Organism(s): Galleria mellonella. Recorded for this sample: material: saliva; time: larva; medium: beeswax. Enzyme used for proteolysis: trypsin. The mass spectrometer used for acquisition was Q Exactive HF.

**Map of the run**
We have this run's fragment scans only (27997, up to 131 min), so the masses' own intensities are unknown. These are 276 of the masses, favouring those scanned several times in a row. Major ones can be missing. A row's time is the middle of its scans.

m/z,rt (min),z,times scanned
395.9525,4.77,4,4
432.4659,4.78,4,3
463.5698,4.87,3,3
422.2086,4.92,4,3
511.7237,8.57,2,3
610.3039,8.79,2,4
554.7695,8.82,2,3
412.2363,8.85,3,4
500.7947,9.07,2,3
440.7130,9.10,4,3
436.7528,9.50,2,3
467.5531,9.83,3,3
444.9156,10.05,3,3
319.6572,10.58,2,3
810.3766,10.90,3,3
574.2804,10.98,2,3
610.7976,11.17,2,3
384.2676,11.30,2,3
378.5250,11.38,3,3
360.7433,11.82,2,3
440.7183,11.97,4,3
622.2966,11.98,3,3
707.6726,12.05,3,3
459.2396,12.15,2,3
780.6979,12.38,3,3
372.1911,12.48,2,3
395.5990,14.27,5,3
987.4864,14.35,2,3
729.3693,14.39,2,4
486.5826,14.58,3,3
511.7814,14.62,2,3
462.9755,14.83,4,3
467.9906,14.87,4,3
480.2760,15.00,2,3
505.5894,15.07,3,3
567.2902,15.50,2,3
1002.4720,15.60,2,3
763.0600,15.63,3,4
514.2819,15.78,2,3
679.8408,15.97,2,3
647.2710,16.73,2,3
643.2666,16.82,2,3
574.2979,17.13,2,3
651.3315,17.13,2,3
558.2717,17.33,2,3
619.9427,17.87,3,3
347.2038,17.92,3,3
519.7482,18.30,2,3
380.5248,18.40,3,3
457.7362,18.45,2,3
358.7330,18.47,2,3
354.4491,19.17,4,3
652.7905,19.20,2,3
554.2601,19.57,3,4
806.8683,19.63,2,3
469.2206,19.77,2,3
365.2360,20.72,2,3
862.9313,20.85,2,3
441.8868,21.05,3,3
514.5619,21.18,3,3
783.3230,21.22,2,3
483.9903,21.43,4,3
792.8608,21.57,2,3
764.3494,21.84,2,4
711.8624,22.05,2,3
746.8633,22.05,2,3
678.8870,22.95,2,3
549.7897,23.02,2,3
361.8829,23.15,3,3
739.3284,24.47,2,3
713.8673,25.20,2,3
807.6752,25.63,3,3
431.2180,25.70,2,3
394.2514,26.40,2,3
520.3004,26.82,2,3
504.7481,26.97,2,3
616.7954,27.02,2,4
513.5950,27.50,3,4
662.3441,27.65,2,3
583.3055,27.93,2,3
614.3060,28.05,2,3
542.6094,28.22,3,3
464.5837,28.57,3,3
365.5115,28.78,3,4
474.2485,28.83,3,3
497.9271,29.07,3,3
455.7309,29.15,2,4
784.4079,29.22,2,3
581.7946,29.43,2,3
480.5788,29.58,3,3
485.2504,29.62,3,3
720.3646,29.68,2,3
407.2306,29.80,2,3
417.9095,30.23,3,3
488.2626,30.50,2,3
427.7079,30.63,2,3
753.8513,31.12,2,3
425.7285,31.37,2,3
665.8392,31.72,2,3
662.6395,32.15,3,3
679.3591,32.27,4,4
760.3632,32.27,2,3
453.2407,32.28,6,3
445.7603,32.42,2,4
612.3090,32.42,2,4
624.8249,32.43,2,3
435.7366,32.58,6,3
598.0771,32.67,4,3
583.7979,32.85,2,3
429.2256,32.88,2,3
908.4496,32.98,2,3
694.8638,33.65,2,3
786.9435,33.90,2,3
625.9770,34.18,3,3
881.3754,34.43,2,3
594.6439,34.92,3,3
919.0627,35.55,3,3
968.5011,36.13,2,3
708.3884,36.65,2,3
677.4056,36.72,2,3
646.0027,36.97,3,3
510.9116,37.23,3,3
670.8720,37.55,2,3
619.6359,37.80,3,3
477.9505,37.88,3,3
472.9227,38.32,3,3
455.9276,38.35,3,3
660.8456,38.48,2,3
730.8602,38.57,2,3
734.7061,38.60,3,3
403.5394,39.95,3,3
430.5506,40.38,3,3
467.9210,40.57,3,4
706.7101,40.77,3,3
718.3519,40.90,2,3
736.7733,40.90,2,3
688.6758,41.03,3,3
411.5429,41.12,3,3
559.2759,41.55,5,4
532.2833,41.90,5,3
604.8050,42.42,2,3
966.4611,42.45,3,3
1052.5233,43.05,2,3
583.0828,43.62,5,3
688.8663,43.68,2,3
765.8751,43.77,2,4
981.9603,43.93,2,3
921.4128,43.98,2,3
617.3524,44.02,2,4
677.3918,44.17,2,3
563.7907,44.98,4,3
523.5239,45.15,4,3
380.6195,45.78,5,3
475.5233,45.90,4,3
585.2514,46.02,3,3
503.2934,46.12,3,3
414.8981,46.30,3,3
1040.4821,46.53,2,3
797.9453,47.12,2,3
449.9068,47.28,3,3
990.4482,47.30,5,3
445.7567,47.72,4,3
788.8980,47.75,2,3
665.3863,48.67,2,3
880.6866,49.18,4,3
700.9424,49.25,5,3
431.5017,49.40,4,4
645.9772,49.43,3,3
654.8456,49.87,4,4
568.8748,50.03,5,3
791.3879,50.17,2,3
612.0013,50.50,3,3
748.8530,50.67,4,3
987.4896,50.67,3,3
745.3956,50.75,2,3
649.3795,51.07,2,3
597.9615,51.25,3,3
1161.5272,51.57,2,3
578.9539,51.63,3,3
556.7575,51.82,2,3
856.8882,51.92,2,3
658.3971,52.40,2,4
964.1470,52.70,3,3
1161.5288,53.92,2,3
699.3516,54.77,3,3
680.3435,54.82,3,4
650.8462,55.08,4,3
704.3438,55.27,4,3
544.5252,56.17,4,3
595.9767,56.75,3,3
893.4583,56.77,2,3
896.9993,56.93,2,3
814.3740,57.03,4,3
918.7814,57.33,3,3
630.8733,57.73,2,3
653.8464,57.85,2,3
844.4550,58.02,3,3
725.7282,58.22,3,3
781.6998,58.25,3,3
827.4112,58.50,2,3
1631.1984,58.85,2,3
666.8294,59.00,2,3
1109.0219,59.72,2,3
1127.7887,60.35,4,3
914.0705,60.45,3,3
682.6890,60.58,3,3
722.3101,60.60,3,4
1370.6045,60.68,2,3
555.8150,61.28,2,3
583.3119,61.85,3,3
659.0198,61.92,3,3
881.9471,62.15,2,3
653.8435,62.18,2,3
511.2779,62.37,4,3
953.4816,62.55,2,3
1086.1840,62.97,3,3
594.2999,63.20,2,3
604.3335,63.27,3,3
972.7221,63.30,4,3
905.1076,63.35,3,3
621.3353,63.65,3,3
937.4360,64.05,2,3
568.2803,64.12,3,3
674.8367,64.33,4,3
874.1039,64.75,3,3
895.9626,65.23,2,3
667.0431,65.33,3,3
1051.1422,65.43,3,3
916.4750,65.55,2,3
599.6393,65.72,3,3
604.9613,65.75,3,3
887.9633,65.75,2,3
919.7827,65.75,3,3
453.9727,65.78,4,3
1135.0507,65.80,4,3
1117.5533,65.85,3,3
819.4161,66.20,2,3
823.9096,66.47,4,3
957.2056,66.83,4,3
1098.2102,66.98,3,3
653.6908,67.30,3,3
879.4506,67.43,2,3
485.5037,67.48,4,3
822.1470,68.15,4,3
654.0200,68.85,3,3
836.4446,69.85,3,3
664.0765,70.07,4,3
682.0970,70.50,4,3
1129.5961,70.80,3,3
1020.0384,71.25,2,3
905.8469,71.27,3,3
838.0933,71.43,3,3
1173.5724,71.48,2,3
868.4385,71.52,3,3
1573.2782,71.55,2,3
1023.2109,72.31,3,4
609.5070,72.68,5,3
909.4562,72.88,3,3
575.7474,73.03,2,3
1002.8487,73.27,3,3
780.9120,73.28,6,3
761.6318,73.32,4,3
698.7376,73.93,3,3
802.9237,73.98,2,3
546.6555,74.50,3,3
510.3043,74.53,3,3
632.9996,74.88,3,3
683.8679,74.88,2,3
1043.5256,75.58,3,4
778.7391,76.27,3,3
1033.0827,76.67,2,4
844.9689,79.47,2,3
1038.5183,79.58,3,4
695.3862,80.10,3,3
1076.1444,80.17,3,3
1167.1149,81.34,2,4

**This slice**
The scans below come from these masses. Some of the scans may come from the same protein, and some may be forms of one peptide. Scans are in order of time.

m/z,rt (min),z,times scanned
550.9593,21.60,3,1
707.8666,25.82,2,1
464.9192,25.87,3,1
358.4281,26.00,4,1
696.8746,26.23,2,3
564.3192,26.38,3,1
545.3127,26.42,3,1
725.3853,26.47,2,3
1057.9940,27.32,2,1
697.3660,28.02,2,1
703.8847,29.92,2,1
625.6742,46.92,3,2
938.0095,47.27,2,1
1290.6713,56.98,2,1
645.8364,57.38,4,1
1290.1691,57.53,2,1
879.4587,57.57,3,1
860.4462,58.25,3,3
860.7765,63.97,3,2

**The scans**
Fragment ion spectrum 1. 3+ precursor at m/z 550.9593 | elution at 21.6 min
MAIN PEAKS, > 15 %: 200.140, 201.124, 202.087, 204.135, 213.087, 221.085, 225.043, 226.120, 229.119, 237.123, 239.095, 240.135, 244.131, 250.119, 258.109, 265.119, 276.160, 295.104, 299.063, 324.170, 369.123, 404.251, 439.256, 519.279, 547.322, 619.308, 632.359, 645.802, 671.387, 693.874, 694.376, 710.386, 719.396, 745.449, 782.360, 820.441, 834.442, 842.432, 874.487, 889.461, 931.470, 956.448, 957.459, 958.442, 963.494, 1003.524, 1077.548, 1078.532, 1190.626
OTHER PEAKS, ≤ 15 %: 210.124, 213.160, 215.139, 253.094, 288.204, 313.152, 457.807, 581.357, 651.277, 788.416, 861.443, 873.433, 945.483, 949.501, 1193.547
Ions assigned: {"y2": 276.16, "y3": 404.25, "y4": 519.28, "y5": 632.36, "y6": 719.40, "y7": 820.44, "y9": 1077.55, "y10": 1190.63, "y12++": 693.87, "b2": 265.12, "y8-NH3": 931.47, "a2": 237.12, "internal PVIE": 439.26, "y12++ isotope": 694.38}
First choice: YTPVIEQTSLN[Deamidated]KEK
Confidence in the match: high, 99%
Source protein: Juvenile hormone-binding protein-like (LOC113509632, A0A6J1W7P3)

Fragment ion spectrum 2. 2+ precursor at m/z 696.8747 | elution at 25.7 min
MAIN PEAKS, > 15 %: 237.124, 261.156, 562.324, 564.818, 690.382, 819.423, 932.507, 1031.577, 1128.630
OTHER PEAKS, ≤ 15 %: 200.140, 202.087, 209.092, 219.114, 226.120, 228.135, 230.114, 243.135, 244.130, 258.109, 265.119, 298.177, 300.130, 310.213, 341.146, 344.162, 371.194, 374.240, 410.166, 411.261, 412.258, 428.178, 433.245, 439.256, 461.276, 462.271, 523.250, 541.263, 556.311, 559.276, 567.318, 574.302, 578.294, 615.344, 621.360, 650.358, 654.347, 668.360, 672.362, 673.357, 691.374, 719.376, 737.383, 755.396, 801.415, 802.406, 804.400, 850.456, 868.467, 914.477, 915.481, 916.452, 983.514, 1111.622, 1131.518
Against scan 1, this peptide measures about 258.12 Da lighter. Recurring here: scan 1's b2. Moved by the same mass: scan 1's y4 to 261.16 (y2 here), y5 to 374.24 (y3 here), y6 to 461.28 (y4 here), y7 to 562.32 (y5 here), y9 to 819.42 (y7 here).
Ions assigned: {"y2": 261.16, "y3": 374.24, "y4": 461.28, "y5": 562.32, "y6": 690.38, "y7": 819.42, "y8": 932.51, "y9": 1031.58, "y10": 1128.63, "y10++": 564.82, "y11++": 615.34, "b2": 265.12, "y2-NH3": 244.13, "y6-H2O": 672.36, "y6-NH3": 673.36, "y7-H2O": 801.42, "y7-NH3": 802.41, "y8-NH3": 915.48, "b3-H2O": 344.16, "b5-H2O": 556.31, "b8-H2O": 914.48, "a2": 237.12, "internal LN-CO": 200.14, "internal LN": 228.14, "internal QT": 230.11, "internal IE": 243.14, "internal EQ": 258.11, "internal TPV": 298.18, "internal PVI": 310.21, "internal IEQ": 371.19, "internal TPVI": 411.26, "internal PVIE": 439.26, "internal PVIEQ": 567.32, "internal PVIEQT": 668.36}
First choice: YTPVIEQTSLNK
Confidence in the match: high, 99%
Source protein: Juvenile hormone-binding protein-like (LOC113509632, A0A6J1W7P3)

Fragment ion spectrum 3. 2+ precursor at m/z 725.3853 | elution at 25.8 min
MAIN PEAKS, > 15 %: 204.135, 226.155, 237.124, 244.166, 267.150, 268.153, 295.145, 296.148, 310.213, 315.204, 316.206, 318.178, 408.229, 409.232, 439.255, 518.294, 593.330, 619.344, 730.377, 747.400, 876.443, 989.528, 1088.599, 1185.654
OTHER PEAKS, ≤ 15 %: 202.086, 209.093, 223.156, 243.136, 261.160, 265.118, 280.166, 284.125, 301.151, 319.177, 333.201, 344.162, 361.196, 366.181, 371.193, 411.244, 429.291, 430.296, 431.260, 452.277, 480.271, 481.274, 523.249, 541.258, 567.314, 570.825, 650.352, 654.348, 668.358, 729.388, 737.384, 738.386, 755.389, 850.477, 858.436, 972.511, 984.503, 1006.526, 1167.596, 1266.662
Ions assigned: no ion series assigned
First choice: no peptide assigned

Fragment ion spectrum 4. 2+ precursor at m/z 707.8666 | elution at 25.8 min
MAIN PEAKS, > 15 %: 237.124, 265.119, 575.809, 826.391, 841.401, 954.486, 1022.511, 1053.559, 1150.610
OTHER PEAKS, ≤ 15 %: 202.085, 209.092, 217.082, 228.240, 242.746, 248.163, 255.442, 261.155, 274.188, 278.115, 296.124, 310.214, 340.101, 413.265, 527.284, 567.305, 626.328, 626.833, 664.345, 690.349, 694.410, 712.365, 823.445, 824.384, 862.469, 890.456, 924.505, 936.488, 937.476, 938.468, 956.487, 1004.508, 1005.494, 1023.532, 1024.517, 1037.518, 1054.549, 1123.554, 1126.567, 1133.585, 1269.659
Compared with scan 2, the neutral mass is about 21.98 Da heavier. The peaks in common include scan 2's b2 and y2. Shifted by that mass, divided by the ion's charge: scan 2's y7 to 841.40, y8 to 954.49, y9 to 1053.56, y10 to 1150.61, y10++ to 575.81.
Ions assigned: {"y2": 261.16, "y7": 841.40, "y8": 954.49, "y9": 1053.56, "y9++": 527.28, "y10": 1150.61, "y10++": 575.81, "y11++": 626.33, "b2": 265.12, "y7-NH3": 824.38, "y8-H2O": 936.49, "y8-NH3": 937.48, "y10-NH3": 1133.59, "a2": 237.12, "internal PVI": 310.21, "internal PVIE[Cation:Na]QT": 690.35}
First choice: YTPVIEQTSLNK + a sodium ion in place of a proton (+21.982 Da) (site open)
Confidence in the match: fairly high, 90%
Source protein: Juvenile hormone-binding protein-like (LOC113509632, A0A6J1W7P3)

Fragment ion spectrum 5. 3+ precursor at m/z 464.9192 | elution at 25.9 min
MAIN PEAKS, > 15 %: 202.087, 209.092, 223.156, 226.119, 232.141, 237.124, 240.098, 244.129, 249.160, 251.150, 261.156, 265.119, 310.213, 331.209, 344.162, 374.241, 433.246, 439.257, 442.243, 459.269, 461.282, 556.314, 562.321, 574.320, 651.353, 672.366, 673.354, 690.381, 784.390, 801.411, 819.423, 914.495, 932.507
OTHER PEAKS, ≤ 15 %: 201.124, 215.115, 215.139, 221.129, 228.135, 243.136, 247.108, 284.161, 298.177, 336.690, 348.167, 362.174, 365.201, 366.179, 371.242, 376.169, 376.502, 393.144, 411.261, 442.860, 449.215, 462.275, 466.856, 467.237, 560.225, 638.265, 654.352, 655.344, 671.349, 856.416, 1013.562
Same neutral mass as scan 2, in a different charge state and at about the same time. The peaks in common include scan 2's b2, y2, y3, y5, y6, y7 and y8.
Ions assigned: {"y2": 261.16, "y3": 374.24, "y5": 562.32, "y6": 690.38, "y7": 819.42, "y8": 932.51, "b2": 265.12, "b3": 362.17, "b5": 574.32, "y2-NH3": 244.13, "y6-H2O": 672.37, "y6-NH3": 673.35, "y6-H2O++": 336.69, "y7-H2O": 801.41, "y8-H2O": 914.50, "y9-H2O": 1013.56, "b2-H2O": 247.11, "b3-H2O": 344.16, "b5-H2O": 556.31, "a2": 237.12, "internal SL": 201.12, "internal IE-CO": 215.14, "internal LN": 228.14, "internal IE": 243.14, "internal TPV": 298.18, "internal PVI": 310.21, "internal TPVI": 411.26, "internal PVIE": 439.26}
First choice: YTPVIEQTSLNK
Confidence in the match: high, 99%
Source protein: Juvenile hormone-binding protein-like (LOC113509632, A0A6J1W7P3)

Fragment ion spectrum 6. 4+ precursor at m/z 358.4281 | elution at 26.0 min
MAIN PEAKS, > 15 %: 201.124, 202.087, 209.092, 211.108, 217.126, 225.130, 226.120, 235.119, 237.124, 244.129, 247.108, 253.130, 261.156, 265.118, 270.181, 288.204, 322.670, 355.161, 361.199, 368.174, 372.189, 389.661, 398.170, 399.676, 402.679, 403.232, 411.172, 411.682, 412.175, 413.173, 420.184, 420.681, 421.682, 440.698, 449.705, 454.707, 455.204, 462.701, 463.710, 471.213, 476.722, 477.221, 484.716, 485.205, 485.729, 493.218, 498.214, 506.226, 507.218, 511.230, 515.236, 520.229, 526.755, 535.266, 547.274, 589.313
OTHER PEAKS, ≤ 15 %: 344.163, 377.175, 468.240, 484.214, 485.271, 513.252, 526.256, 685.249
Ions assigned: {"y2": 261.16, "y8++": 485.73, "y9++": 535.27, "b2": 265.12, "y2-NH3": 244.13, "y7-H2O++": 420.18, "y7-NH3++": 420.68, "y8-H2O++": 476.72, "y8-NH3++": 477.22, "y9-H2O++": 526.26, "y9-NH3++": 526.76, "b2-H2O": 247.11, "b3-H2O": 344.16, "a2": 237.12}
First choice: YTPVIEQTSLNK with a calcium ion in place of two protons (+37.947 Da); the site is not settled
Confidence in the match: low, 40%
Source protein: Juvenile hormone-binding protein-like (LOC113509632, A0A6J1W7P3), if the peptide is right

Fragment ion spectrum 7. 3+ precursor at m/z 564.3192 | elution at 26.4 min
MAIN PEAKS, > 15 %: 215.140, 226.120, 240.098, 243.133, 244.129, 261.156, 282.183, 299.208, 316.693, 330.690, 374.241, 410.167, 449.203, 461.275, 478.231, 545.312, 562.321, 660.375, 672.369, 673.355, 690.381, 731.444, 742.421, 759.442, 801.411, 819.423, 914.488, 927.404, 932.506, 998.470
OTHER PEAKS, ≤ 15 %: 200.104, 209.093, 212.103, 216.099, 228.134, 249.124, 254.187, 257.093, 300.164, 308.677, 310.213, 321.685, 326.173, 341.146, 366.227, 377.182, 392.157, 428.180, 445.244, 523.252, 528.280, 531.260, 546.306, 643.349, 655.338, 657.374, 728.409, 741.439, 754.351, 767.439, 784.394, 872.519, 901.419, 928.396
Compared with scan 5, the neutral mass is about 298.20 Da heavier. Shared peaks include scan 5's y2, y3, y5, y6, y7 and y8. Moved by the same mass: that scan's b3 to 660.38 (b5 here), b5 to 872.52 (b7 here).
Ions assigned: {"y2": 261.16, "y3": 374.24, "y4": 461.28, "y5": 562.32, "y6": 690.38, "y7": 819.42, "y8": 932.51, "b2": 299.21, "b5": 660.38, "b5++": 330.69, "b6": 759.44, "b7": 872.52, "y2-NH3": 244.13, "y6-H2O": 672.37, "y6-NH3": 673.36, "y7-H2O": 801.41, "y8-H2O": 914.49, "b2-NH3": 282.18, "b3-NH3": 445.24, "b4-H2O": 545.31, "b5-NH3": 643.35, "b5-H2O++": 321.69, "b6-NH3": 742.42, "a6": 731.44, "internal IE-CO": 215.14, "internal LN": 228.13, "internal IE": 243.13, "internal PVI": 310.21}
First choice: LK[Carbamidomethyl]YTPVIEQTSLNK
Confidence in the match: low, 50%
Runners-up: [Carbamidomethyl]-LKYTPVIEQTSLNK - very low, 20%
Source protein: Juvenile hormone-binding protein-like (LOC113509632, A0A6J1W7P3), if the peptide is right

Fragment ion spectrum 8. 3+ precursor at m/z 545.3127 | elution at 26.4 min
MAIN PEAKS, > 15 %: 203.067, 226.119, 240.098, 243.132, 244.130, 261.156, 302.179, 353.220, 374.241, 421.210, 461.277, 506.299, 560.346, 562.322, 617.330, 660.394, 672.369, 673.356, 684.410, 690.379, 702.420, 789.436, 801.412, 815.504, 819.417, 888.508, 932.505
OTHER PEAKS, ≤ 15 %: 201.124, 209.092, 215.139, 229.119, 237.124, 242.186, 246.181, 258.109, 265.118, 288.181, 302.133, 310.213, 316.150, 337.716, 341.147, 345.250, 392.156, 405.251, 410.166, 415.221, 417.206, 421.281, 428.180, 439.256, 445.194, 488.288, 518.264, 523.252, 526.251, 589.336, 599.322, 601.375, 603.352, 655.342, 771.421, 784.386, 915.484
Relative to scan 5, this peptide measures about 241.18 Da heavier. The peaks in common include that scan's y2, y3, y5, y6, y7 and y8. Shifted by that mass: scan 5's b2 to 506.30 (b4 here), b3 to 603.35 (b5 here), b5 to 815.50 (b7 here).
Ions assigned: {"y2": 261.16, "y3": 374.24, "y4": 461.28, "y5": 562.32, "y6": 690.38, "y7": 819.42, "y8": 932.51, "b2": 242.19, "b3": 405.25, "b4": 506.30, "b5": 603.35, "b5++": 302.18, "b6": 702.42, "b7": 815.50, "y2-NH3": 244.13, "y6-H2O": 672.37, "y6-NH3": 673.36, "y7-H2O": 801.41, "y8-NH3": 915.48, "b4-H2O": 488.29, "b6-H2O": 684.41, "internal SL": 201.12, "internal IE-CO": 215.14, "internal YT-CO": 237.12, "internal EQ-H2O": 240.10, "internal IE": 243.13, "internal EQ": 258.11, "internal YT": 265.12, "internal PVI": 310.21, "internal PVIE": 439.26}
First choice: LKYTPVIEQTSLNK
Confidence in the match: high, 99%
Source protein: Juvenile hormone-binding protein-like (LOC113509632, A0A6J1W7P3)

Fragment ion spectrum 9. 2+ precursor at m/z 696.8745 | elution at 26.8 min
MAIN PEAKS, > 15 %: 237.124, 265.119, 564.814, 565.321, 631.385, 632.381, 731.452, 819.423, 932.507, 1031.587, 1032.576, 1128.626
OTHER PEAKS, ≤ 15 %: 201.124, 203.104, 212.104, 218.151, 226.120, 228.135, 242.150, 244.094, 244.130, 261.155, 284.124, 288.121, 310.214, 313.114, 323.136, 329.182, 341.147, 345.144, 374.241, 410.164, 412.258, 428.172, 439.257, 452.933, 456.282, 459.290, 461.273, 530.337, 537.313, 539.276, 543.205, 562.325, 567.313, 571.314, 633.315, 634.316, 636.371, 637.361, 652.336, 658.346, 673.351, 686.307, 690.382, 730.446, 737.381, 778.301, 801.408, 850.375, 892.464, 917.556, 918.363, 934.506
Same precursor as scan 2. The peaks in common include that scan's y4, y5, y6, y7, y8, y9, y10 and y10++.
Ions assigned: {"y2": 261.16, "y3": 374.24, "y4": 461.27, "y5": 562.33, "y6": 690.38, "y7": 819.42, "y8": 932.51, "y9": 1031.59, "y10": 1128.63, "y10++": 564.81, "b2": 265.12, "y2-NH3": 244.13, "y6-NH3": 673.35, "y7-H2O": 801.41, "a2": 237.12, "internal SL": 201.12, "internal LN": 228.14, "internal PVI": 310.21, "internal PVIE": 439.26, "internal PVIEQ": 567.31}
First choice: YTPVIEQTSLNK
Confidence in the match: high, 99%
Source protein: Juvenile hormone-binding protein-like (LOC113509632, A0A6J1W7P3)

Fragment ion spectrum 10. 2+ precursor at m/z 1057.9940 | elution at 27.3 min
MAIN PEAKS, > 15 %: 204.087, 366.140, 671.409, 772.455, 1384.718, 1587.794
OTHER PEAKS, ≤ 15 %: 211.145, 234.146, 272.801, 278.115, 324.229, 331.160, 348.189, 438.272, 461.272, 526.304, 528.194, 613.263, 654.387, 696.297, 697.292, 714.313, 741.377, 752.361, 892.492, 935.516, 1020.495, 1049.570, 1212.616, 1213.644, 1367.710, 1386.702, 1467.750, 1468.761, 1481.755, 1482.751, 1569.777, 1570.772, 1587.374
Ions assigned: {"y2": 234.15, "y3": 348.19, "y4": 461.27, "y6": 671.41, "y7": 772.46, "y8": 935.52, "y9": 1049.57, "y10": 1212.62, "b5": 613.26, "b6": 714.31, "y3-NH3": 331.16, "y6-NH3": 654.39, "b6-H2O": 696.30, "b6-NH3": 697.29, "b9-NH3": 1020.50, "ox HexNAc": 204.09, "ox HexHexNAc": 366.14, "ox Hex2HexNAc": 528.19, "Y0": 1384.72, "Y1": 1587.79, "internal PI": 211.15, "internal YN": 278.12, "internal PII": 324.23, "internal PIIN": 438.27}
First choice: ATYN[Glycan:HexNAc2Hex2]YTPIINSK
Confidence in the match: fairly high, 90%
Source protein: Juvenile hormone-binding protein-like (LOC113509632, A0A6J1W7P3)

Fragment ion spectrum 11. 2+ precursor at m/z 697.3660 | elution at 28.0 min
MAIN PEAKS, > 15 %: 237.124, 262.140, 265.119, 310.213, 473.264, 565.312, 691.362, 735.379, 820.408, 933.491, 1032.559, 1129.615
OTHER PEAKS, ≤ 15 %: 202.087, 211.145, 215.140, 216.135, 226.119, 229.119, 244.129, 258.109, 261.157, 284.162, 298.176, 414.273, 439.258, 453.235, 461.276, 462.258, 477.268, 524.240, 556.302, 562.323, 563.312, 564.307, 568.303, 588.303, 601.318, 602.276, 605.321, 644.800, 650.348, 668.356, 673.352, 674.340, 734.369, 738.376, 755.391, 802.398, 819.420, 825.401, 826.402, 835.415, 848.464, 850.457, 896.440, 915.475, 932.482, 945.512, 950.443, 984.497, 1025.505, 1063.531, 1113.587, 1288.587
Compared with scan 5, this peptide measures about 0.98 Da heavier. Shared peaks include scan 5's b2. Moved by the same mass: that scan's y2 to 262.14, y5 to 563.31, y6 to 691.36, y7 to 820.41, y8 to 933.49.
Ions assigned: {"y2": 262.14, "y4": 462.26, "y5": 563.31, "y6": 691.36, "y7": 820.41, "y8": 933.49, "y9": 1032.56, "y10": 1129.62, "y10++": 565.31, "b2": 265.12, "b8": 932.48, "y2-H2O": 244.13, "y6-H2O": 673.35, "y6-NH3": 674.34, "y7-H2O": 802.40, "y8-H2O": 915.48, "a2": 237.12, "internal LN[Deamidated]": 229.12, "internal EQ": 258.11, "internal TPV": 298.18, "internal PVI": 310.21, "internal PVIE": 439.26}
First choice: YTPVIEQTSLN[Deamidated]K
Confidence in the match: fairly high, 90%
Source protein: Juvenile hormone-binding protein-like (LOC113509632, A0A6J1W7P3)

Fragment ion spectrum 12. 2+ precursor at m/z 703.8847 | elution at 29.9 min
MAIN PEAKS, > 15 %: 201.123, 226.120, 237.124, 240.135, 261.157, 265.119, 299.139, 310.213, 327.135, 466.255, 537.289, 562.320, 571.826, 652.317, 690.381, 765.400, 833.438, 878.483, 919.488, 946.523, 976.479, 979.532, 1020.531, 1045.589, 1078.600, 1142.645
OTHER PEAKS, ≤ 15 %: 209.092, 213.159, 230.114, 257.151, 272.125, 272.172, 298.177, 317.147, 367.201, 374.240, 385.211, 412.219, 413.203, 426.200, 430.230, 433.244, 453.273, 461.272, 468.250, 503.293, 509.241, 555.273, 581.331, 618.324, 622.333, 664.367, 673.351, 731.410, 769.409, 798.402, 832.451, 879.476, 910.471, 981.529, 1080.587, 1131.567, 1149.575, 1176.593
Compared with scan 5, the neutral mass is about 14.02 Da heavier. Recurring here: that scan's b2, y2, y3, y5 and y6. Moved by the same mass: that scan's y7 to 833.44, y8 to 946.52.
Ions assigned: {"y2": 261.16, "y3": 374.24, "y4": 461.27, "y5": 562.32, "y6": 690.38, "y7": 833.44, "y8": 946.52, "y9": 1045.59, "y10": 1142.65, "y10++": 571.83, "b2": 265.12, "y6-NH3": 673.35, "a2": 237.12, "internal TPV": 298.18, "internal PVI": 310.21, "internal QTS": 317.15, "internal IE[Methyl]Q-H2O": 367.20, "internal IE[Methyl]Q": 385.21, "internal QTSL": 430.23, "internal PVIE[Methyl]": 453.27, "internal PVIE[Methyl]Q": 581.33}
First choice: YTPVIE[Methyl]QTSLNK
Confidence in the match: fairly high, 90%
Source protein: Juvenile hormone-binding protein-like (LOC113509632, A0A6J1W7P3)

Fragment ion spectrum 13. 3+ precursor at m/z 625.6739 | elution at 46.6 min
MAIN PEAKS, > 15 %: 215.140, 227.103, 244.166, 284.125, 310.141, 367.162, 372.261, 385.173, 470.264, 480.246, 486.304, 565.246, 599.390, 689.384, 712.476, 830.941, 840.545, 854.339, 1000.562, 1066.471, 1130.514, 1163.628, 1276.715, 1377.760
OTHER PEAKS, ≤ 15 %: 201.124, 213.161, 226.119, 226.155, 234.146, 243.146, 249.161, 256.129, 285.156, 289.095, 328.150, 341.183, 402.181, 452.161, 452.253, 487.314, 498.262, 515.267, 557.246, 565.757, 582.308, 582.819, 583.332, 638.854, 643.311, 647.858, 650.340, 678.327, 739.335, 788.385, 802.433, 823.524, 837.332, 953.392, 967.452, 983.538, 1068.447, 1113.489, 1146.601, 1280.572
Ions assigned: {"y2": 244.17, "y3": 372.26, "y4": 486.30, "y5": 599.39, "y6": 712.48, "y8": 1000.56, "y9": 1163.63, "y10": 1276.72, "y10++": 638.85, "y11": 1377.76, "y11++": 689.38, "y13++": 802.43, "y14++": 830.94, "b2": 215.14, "b5": 498.26, "y2-H2O": 226.16, "y8-NH3": 983.54, "y9-NH3": 1146.60, "b5-H2O": 480.25, "a5": 470.26, "internal PE": 227.10, "internal NK": 243.15, "internal GPE": 284.13, "internal C[Carbamidomethyl]Q": 289.10, "internal PET-H2O": 310.14, "internal PET": 328.15, "internal GPET": 385.17, "internal C[Carbamidomethyl]QL": 402.18, "internal YC[Carbamidomethyl]Q": 452.16, "internal C[Carbamidomethyl]QLI": 515.27, "internal IYC[Carbamidomethyl]Q": 565.25}
First choice: TIGPETIYC[Carbamidomethyl]QLINKPK
Confidence in the match: high, 99%
Source protein: Juvenile hormone-binding protein-like (LOC113509632, A0A6J1W7P3)

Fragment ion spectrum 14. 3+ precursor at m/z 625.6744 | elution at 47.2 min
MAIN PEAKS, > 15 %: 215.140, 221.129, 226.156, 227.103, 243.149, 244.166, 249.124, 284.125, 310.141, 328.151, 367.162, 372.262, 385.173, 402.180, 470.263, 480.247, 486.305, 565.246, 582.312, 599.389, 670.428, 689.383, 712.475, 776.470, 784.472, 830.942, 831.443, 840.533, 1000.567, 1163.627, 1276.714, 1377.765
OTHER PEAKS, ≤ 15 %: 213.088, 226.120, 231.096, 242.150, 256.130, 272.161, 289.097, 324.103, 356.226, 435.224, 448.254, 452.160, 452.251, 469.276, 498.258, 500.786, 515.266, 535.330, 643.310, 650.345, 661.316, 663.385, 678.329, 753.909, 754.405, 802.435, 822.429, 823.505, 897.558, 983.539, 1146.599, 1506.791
The same precursor as scan 13. Recurring here: that scan's y6, y8, y9, y10, y11, y11++, y13++ and y14++.
Ions assigned: {"y2": 244.17, "y3": 372.26, "y4": 486.31, "y5": 599.39, "y6": 712.48, "y7": 840.53, "y8": 1000.57, "y8++": 500.79, "y9": 1163.63, "y9++": 582.31, "y10": 1276.71, "y11": 1377.77, "y11++": 689.38, "y12": 1506.79, "y12++": 753.91, "y13++": 802.44, "y14++": 830.94, "b2": 215.14, "b3": 272.16, "b5": 498.26, "y2-H2O": 226.16, "y4-NH3": 469.28, "y7-NH3": 823.51, "y8-NH3": 983.54, "y9-NH3": 1146.60, "y14-NH3++": 822.43, "b5-H2O": 480.25, "a5": 470.26, "internal ET-H2O": 213.09, "internal PE": 227.10, "internal ET": 231.10, "internal QL": 242.15, "internal GPE": 284.13, "internal C[Carbamidomethyl]Q": 289.10, "internal PET-H2O": 310.14, "internal YC[Carbamidomethyl]": 324.10, "internal PET": 328.15, "internal GPET": 385.17, "internal C[Carbamidomethyl]QL": 402.18, "internal YC[Carbamidomethyl]Q": 452.16, "internal C[Carbamidomethyl]QLI": 515.27, "internal IYC[Carbamidomethyl]Q": 565.25, "y12++ isotope": 754.41, "y14++ isotope": 831.44}
First choice: TIGPETIYC[Carbamidomethyl]QLINKPK
Confidence in the match: high, 99%
Source protein: Juvenile hormone-binding protein-like (LOC113509632, A0A6J1W7P3)

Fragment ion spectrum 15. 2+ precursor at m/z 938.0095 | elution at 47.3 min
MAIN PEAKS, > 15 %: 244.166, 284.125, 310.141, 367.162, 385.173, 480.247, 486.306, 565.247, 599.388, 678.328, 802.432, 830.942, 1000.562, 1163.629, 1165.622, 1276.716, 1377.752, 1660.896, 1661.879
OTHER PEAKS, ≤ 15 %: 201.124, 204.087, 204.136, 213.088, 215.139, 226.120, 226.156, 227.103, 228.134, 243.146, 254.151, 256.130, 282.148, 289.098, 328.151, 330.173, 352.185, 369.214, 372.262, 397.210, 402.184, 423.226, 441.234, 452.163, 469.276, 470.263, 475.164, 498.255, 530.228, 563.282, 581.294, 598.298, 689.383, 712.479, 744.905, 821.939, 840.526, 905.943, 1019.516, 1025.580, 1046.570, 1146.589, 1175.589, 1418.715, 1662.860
The same neutral mass as scan 14, in a different charge state and at about the same time. The peaks in common include scan 14's y7, y8, y9, y10, y11, y11++, y13++ and y14++.
Ions assigned: {"y2": 244.17, "y3": 372.26, "y4": 486.31, "y5": 599.39, "y6": 712.48, "y7": 840.53, "y8": 1000.56, "y9": 1163.63, "y10": 1276.72, "y11": 1377.75, "y11++": 689.38, "y13++": 802.43, "y14": 1660.90, "y14++": 830.94, "b2": 215.14, "b4": 369.21, "b5": 498.26, "y2-H2O": 226.16, "y4-NH3": 469.28, "y9-NH3": 1146.59, "y12-H2O++": 744.91, "y14-H2O++": 821.94, "b3-H2O": 254.15, "b5-H2O": 480.25, "b6-H2O": 581.29, "a5": 470.26, "internal PE": 227.10, "internal IN": 228.13, "internal NK": 243.15, "internal GPE": 284.13, "internal C[Carbamidomethyl]Q": 289.10, "internal PET-H2O": 310.14, "internal PET": 328.15, "internal GPET": 385.17, "internal IGPE": 397.21, "internal C[Carbamidomethyl]QL": 402.18, "internal PETI": 441.23, "internal YC[Carbamidomethyl]Q": 452.16, "internal IYC[Carbamidomethyl]Q": 565.25}
First choice: TIGPETIYC[Carbamidomethyl]QLINKPK
Confidence in the match: high, 99%
Source protein: Juvenile hormone-binding protein-like (LOC113509632, A0A6J1W7P3)

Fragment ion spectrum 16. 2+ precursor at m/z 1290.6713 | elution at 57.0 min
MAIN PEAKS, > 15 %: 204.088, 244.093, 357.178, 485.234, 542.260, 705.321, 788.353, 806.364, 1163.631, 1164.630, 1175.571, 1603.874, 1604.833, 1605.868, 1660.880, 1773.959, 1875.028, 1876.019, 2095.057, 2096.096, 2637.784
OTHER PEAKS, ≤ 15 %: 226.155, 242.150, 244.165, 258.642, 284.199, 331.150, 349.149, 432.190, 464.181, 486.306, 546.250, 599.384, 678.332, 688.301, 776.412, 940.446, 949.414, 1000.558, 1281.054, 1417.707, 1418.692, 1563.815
Ions assigned: {"y2": 244.17, "y4": 486.31, "y5": 599.38, "y8": 1000.56, "y9": 1163.63, "y13": 1603.87, "y14": 1660.88, "y15": 1773.96, "y16": 1875.03, "y18": 2095.06, "b2": 244.09, "b3": 357.18, "b4": 485.23, "b5": 542.26, "b6": 705.32, "b7": 806.36, "y2-H2O": 226.16, "b6-NH3": 688.30, "b7-H2O": 788.35, "internal IQ": 242.15, "internal QGY": 349.15, "y9 isotope": 1164.63, "y16 isotope": 1876.02}
First choice: NEIQGYTIGPETIYC[Carbamidomethyl]QLINKPK picked at isotope +1
Confidence in the match: high, 99%
Source protein: Juvenile hormone-binding protein-like (LOC113509632, A0A6J1W7P3)

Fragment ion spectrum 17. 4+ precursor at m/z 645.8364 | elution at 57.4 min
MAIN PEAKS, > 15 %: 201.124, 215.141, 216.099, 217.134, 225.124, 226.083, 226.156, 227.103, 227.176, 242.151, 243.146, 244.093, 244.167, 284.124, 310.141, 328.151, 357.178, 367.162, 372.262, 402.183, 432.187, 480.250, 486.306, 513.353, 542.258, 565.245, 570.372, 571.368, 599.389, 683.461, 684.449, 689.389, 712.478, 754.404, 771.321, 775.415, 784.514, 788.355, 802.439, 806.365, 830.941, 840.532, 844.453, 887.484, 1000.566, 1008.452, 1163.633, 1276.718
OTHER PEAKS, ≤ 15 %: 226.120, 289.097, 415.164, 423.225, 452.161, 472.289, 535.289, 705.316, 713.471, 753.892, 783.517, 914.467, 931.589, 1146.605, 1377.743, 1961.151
Ions assigned: {"y2": 244.17, "y3": 372.26, "y4": 486.31, "y5": 599.39, "y6": 712.48, "y7": 840.53, "y8": 1000.57, "y9": 1163.63, "y10": 1276.72, "y11": 1377.74, "y11++": 689.39, "y12++": 753.89, "y13++": 802.44, "y13+++": 535.29, "y14++": 830.94, "y15++": 887.48, "b2": 244.09, "b3": 357.18, "b5": 542.26, "b6": 705.32, "b7": 806.37, "y2-H2O": 226.16, "y9-NH3": 1146.61, "b2-H2O": 226.08, "b7-H2O": 788.36, "a2": 216.10, "internal TI": 215.14, "internal PE": 227.10, "internal LI": 227.18, "internal IQ": 242.15, "internal NK": 243.15, "internal GPE": 284.12, "internal C[Carbamidomethyl]Q": 289.10, "internal PET-H2O": 310.14, "internal PET": 328.15, "internal C[Carbamidomethyl]QL": 402.18, "internal YC[Carbamidomethyl]Q": 452.16, "internal IYC[Carbamidomethyl]Q": 565.25}
First choice: NEIQGYTIGPETIYC[Carbamidomethyl]QLINKPK picked at isotope +1
Confidence in the match: high, 99%
Source protein: Juvenile hormone-binding protein-like (LOC113509632, A0A6J1W7P3)

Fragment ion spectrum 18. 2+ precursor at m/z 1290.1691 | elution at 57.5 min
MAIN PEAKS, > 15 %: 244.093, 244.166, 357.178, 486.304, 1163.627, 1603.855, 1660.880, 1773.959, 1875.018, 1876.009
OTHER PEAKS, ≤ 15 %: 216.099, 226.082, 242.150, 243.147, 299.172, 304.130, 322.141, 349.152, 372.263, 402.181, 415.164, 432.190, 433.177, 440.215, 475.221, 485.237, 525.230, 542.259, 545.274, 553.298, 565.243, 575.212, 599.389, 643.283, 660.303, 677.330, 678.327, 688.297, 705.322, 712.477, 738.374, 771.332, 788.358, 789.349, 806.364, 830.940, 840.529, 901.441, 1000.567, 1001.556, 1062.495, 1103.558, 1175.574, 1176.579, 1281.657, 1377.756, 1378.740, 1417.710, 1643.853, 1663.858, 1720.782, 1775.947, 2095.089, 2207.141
Compared with scan 15, the neutral mass is about 704.32 Da heavier. Recurring here: scan 15's y5, y6, y7, y8, y9, y11, y14 and y14++.
Ions assigned: {"y2": 244.17, "y3": 372.26, "y4": 486.30, "y5": 599.39, "y6": 712.48, "y7": 840.53, "y8": 1000.57, "y9": 1163.63, "y11": 1377.76, "y13": 1603.86, "y14": 1660.88, "y14++": 830.94, "y15": 1773.96, "y16": 1875.02, "y18": 2095.09, "b2": 244.09, "b3": 357.18, "b4": 485.24, "b5": 542.26, "b6": 705.32, "b7": 806.36, "y14-NH3": 1643.85, "y19-NH3++": 1103.56, "b2-H2O": 226.08, "b5-NH3": 525.23, "b6-NH3": 688.30, "b7-H2O": 788.36, "b7-NH3": 789.35, "b8-H2O": 901.44, "a2": 216.10, "a6": 677.33, "precursor-NH3++": 1281.66, "internal IQ": 242.15, "internal NK": 243.15, "internal IQG": 299.17, "internal GYT-H2O": 304.13, "internal GYT": 322.14, "internal QGY": 349.15, "internal C[Carbamidomethyl]QL": 402.18, "internal IYC[Carbamidomethyl]Q": 565.24, "y16 isotope": 1876.01}
First choice: NEIQGYTIGPETIYC[Carbamidomethyl]QLINKPK
Confidence in the match: high, 99%
Source protein: Juvenile hormone-binding protein-like (LOC113509632, A0A6J1W7P3)

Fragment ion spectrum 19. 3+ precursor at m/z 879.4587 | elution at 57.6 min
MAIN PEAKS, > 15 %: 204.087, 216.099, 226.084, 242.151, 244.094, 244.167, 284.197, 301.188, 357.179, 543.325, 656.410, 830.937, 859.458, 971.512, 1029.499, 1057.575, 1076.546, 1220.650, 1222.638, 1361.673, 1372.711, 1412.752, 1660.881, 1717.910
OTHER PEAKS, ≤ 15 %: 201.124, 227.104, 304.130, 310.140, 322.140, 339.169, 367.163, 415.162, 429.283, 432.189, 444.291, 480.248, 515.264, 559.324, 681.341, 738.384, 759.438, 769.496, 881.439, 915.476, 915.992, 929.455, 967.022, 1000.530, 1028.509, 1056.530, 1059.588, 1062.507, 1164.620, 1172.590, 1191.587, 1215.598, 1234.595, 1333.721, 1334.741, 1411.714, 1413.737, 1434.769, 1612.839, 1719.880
Compared with scan 18, the neutral mass is about 57.03 Da heavier. Shared peaks include scan 18's b2, b3 and y2. Shifted by that mass: scan 18's y3 to 429.28, y4 to 543.33, y5 to 656.41, y6 to 769.50, y8 to 1057.58.
Ions assigned: {"y2": 244.17, "y3": 429.28, "y4": 543.33, "y5": 656.41, "y6": 769.50, "y8": 1057.58, "y9": 1220.65, "y10": 1333.72, "y11": 1434.77, "y13": 1660.88, "y13++": 830.94, "y14": 1717.91, "y14++": 859.46, "y15++": 915.99, "y18++": 1076.55, "b2": 244.09, "b3": 357.18, "b2-H2O": 226.08, "b3-H2O": 339.17, "a2": 216.10, "internal PE": 227.10, "internal IQ": 242.15, "internal GYT-H2O": 304.13, "internal GYT": 322.14, "internal C[Carbamidomethyl]QLI": 515.26}
First choice: NEIQGYTIGPETIYC[Carbamidomethyl]QLINK[Carbamidomethyl]PK
Confidence in the match: medium, 65%
Runners-up: NEIQGYTIGPETIYC[Carbamidomethyl]QLINKPK[Carbamidomethyl] - very low, 10%
Source protein: Juvenile hormone-binding protein-like (LOC113509632, A0A6J1W7P3), if the peptide is right

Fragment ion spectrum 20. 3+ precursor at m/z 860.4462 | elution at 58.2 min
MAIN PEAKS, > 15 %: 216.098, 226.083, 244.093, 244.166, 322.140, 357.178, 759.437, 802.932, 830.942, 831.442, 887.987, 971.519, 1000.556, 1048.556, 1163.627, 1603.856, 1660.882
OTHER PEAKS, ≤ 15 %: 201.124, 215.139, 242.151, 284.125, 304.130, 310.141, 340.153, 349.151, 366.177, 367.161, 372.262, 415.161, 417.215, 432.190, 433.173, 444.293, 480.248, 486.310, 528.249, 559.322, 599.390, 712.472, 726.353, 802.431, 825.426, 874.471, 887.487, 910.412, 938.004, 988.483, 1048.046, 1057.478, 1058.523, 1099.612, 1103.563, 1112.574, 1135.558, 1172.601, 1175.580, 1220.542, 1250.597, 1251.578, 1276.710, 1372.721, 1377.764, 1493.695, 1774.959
Same neutral mass as scan 18, at another charge. The peaks in common include that scan's y5, y6, y8, y9, y11, y13, y14 and y14++.
Ions assigned: {"y2": 244.17, "y3": 372.26, "y5": 599.39, "y6": 712.47, "y8": 1000.56, "y9": 1163.63, "y10": 1276.71, "y11": 1377.76, "y13": 1603.86, "y13++": 802.43, "y14": 1660.88, "y14++": 830.94, "y15++": 887.49, "y16++": 938.00, "y18++": 1048.05, "b2": 244.09, "b3": 357.18, "y19-NH3++": 1103.56, "b2-H2O": 226.08, "b3-NH3": 340.15, "a2": 216.10, "internal TI": 215.14, "internal IQ": 242.15, "internal GPE": 284.13, "internal GYT-H2O": 304.13, "internal GYT": 322.14, "internal QGY": 349.15, "y13++ isotope": 802.93, "y14++ isotope": 831.44, "y15++ isotope": 887.99, "y18++ isotope": 1048.56}
First choice: NEIQGYTIGPETIYC[Carbamidomethyl]QLINKPK
Confidence in the match: high, 99%
Source protein: Juvenile hormone-binding protein-like (LOC113509632, A0A6J1W7P3)

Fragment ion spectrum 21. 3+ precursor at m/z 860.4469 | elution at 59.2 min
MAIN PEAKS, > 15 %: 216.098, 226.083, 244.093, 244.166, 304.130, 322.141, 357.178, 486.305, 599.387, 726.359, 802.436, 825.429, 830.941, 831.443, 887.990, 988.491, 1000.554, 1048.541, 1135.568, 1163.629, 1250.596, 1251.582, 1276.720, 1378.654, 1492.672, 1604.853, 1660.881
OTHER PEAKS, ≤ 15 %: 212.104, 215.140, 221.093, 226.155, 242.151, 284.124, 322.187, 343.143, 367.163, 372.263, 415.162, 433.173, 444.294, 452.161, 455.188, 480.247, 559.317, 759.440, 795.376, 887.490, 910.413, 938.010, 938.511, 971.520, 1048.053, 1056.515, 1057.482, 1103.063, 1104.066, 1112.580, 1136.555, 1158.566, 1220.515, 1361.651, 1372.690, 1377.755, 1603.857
Same precursor as scan 20. The peaks in common include scan 20's y11, y13, y13++, y14, y14++, y15++, y16++ and y18++.
Ions assigned: {"y2": 244.17, "y3": 372.26, "y4": 486.31, "y5": 599.39, "y8": 1000.55, "y9": 1163.63, "y10": 1276.72, "y11": 1377.76, "y13": 1603.86, "y13++": 802.44, "y14": 1660.88, "y14++": 830.94, "y15++": 887.49, "y16++": 938.01, "y18++": 1048.05, "b2": 244.09, "b3": 357.18, "y2-H2O": 226.16, "b2-H2O": 226.08, "b10-NH3": 1056.52, "a2": 216.10, "internal TI": 215.14, "internal GY": 221.09, "internal IQ": 242.15, "internal GPE": 284.12, "internal GYT-H2O": 304.13, "internal GYT": 322.14, "internal YC[Carbamidomethyl]Q": 452.16, "y14++ isotope": 831.44, "y15++ isotope": 887.99, "y16++ isotope": 938.51, "y13 isotope": 1604.85}
First choice: NEIQGYTIGPETIYC[Carbamidomethyl]QLINKPK
Confidence in the match: high, 99%
Source protein: Juvenile hormone-binding protein-like (LOC113509632, A0A6J1W7P3)

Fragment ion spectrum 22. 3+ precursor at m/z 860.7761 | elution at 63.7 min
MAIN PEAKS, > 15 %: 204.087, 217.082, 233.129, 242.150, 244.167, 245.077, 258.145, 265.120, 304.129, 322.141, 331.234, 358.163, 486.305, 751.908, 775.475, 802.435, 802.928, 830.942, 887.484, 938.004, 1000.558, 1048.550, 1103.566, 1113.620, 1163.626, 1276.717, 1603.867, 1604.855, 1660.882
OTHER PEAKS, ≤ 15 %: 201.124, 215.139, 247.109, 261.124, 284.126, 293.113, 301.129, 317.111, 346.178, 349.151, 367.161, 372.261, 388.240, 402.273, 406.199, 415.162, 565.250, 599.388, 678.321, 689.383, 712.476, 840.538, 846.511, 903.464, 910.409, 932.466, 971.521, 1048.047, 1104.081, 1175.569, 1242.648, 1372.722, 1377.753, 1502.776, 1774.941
Compared with scan 18, the neutral mass is about 0.98 Da heavier. Recurring here: scan 18's y6, y7, y8, y9, y11, y13, y14 and y14++. Shifted by that mass: that scan's b2 to 245.08, b3 to 358.16.
Ions assigned: {"y2": 244.17, "y3": 372.26, "y4": 486.31, "y5": 599.39, "y6": 712.48, "y7": 840.54, "y8": 1000.56, "y9": 1163.63, "y10": 1276.72, "y11": 1377.75, "y11++": 689.38, "y13": 1603.87, "y13++": 802.44, "y14": 1660.88, "y14++": 830.94, "y15++": 887.48, "y16++": 938.00, "y18++": 1048.05, "b2": 245.08, "b3": 358.16, "y19-NH3++": 1103.57, "a2": 217.08, "internal TI": 215.14, "internal IQ": 242.15, "internal YT-H2O": 247.11, "internal YT": 265.12, "internal GPE": 284.13, "internal GYT-H2O": 304.13, "internal GYT": 322.14, "internal QGY": 349.15, "y18++ isotope": 1048.55}
First choice: N[Deamidated]EIQGYTIGPETIYC[Carbamidomethyl]QLINKPK
Confidence in the match: fairly high, 95%
Source protein: Juvenile hormone-binding protein-like (LOC113509632, A0A6J1W7P3)

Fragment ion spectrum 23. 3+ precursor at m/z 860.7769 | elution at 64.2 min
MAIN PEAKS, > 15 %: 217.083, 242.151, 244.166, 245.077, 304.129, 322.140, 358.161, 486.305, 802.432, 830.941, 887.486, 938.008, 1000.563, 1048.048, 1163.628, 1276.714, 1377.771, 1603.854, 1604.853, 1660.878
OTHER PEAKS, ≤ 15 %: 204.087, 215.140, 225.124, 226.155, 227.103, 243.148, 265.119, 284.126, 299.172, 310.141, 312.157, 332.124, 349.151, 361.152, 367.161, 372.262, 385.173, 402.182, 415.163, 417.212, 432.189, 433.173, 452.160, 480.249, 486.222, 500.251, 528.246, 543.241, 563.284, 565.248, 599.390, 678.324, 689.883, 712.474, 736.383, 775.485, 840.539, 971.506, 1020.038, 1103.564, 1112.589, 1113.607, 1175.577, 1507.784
The same precursor as scan 22. The peaks in common include that scan's y11, y13, y13++, y14, y14++, y15++, y16++ and y18++.
Ions assigned: {"y2": 244.17, "y3": 372.26, "y4": 486.31, "y5": 599.39, "y6": 712.47, "y7": 840.54, "y8": 1000.56, "y9": 1163.63, "y10": 1276.71, "y11": 1377.77, "y13": 1603.85, "y13++": 802.43, "y14": 1660.88, "y14++": 830.94, "y15++": 887.49, "y16++": 938.01, "y18++": 1048.05, "b2": 245.08, "b3": 358.16, "b4": 486.22, "b5": 543.24, "y2-H2O": 226.16, "y19-NH3++": 1103.56, "a2": 217.08, "internal TI": 215.14, "internal PE": 227.10, "internal IQ": 242.15, "internal NK": 243.15, "internal YT": 265.12, "internal GPE": 284.13, "internal IQG": 299.17, "internal GYT-H2O": 304.13, "internal GYT": 322.14, "internal QGY": 349.15, "internal GPET": 385.17, "internal C[Carbamidomethyl]QL": 402.18, "internal YC[Carbamidomethyl]Q": 452.16, "internal IYC[Carbamidomethyl]Q": 565.25, "y13 isotope": 1604.85}
First choice: N[Deamidated]EIQGYTIGPETIYC[Carbamidomethyl]QLINKPK
Confidence in the match: fairly high, 95%
Source protein: Juvenile hormone-binding protein-like (LOC113509632, A0A6J1W7P3)

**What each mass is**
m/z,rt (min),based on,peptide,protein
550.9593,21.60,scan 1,YTPVIEQTSLN[Deamidated]KEK,Juvenile hormone-binding protein-like (A0A6J1W7P3)
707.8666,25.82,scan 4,YTPVIEQTSLNK with a sodium ion in place of a proton (+21.982 Da) (unlocalised),Juvenile hormone-binding protein-like (A0A6J1W7P3)
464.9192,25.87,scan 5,YTPVIEQTSLNK,Juvenile hormone-binding protein-like (A0A6J1W7P3)
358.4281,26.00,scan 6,"YTPVIEQTSLNK and a calcium ion in place of two protons (+37.947 Da), position not fixed by the fragments (only a guess)","Juvenile hormone-binding protein-like (A0A6J1W7P3), if the peptide is right"
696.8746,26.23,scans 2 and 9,YTPVIEQTSLNK,Juvenile hormone-binding protein-like (A0A6J1W7P3)
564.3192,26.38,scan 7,LK[Carbamidomethyl]YTPVIEQTSLNK (uncertain),"Juvenile hormone-binding protein-like (A0A6J1W7P3), if the peptide is right"
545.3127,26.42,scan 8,LKYTPVIEQTSLNK,Juvenile hormone-binding protein-like (A0A6J1W7P3)
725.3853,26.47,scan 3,no label,-
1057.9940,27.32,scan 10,ATYN[Glycan:HexNAc2Hex2]YTPIINSK,Juvenile hormone-binding protein-like (A0A6J1W7P3)
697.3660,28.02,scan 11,YTPVIEQTSLN[Deamidated]K,Juvenile hormone-binding protein-like (A0A6J1W7P3)
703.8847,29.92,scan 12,YTPVIE[Methyl]QTSLNK,Juvenile hormone-binding protein-like (A0A6J1W7P3)
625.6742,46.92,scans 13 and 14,TIGPETIYC[Carbamidomethyl]QLINKPK,Juvenile hormone-binding protein-like (A0A6J1W7P3)
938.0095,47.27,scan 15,TIGPETIYC[Carbamidomethyl]QLINKPK,Juvenile hormone-binding protein-like (A0A6J1W7P3)
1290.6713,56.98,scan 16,NEIQGYTIGPETIYC[Carbamidomethyl]QLINKPK picked at isotope +1,Juvenile hormone-binding protein-like (A0A6J1W7P3)
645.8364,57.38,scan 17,NEIQGYTIGPETIYC[Carbamidomethyl]QLINKPK picked at isotope +1,Juvenile hormone-binding protein-like (A0A6J1W7P3)
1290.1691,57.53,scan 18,NEIQGYTIGPETIYC[Carbamidomethyl]QLINKPK,Juvenile hormone-binding protein-like (A0A6J1W7P3)
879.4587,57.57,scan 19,NEIQGYTIGPETIYC[Carbamidomethyl]QLINK[Carbamidomethyl]PK (uncertain),"Juvenile hormone-binding protein-like (A0A6J1W7P3), if the peptide is right"
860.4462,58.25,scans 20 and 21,NEIQGYTIGPETIYC[Carbamidomethyl]QLINKPK,Juvenile hormone-binding protein-like (A0A6J1W7P3)
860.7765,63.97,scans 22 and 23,N[Deamidated]EIQGYTIGPETIYC[Carbamidomethyl]QLINKPK,Juvenile hormone-binding protein-like (A0A6J1W7P3)

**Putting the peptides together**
- Scans 1, 2, 4, 5, 8, 9, 10, 11, 12, 13, 14, 15, 16, 17, 18, 20, 21, 22 and 23: 6 peptides of Juvenile hormone-binding protein-like (LOC113509632, A0A6J1W7P3). These scans cover residues 142-191 of its 236 residues. Scans 6, 7 and 19 may belong here too.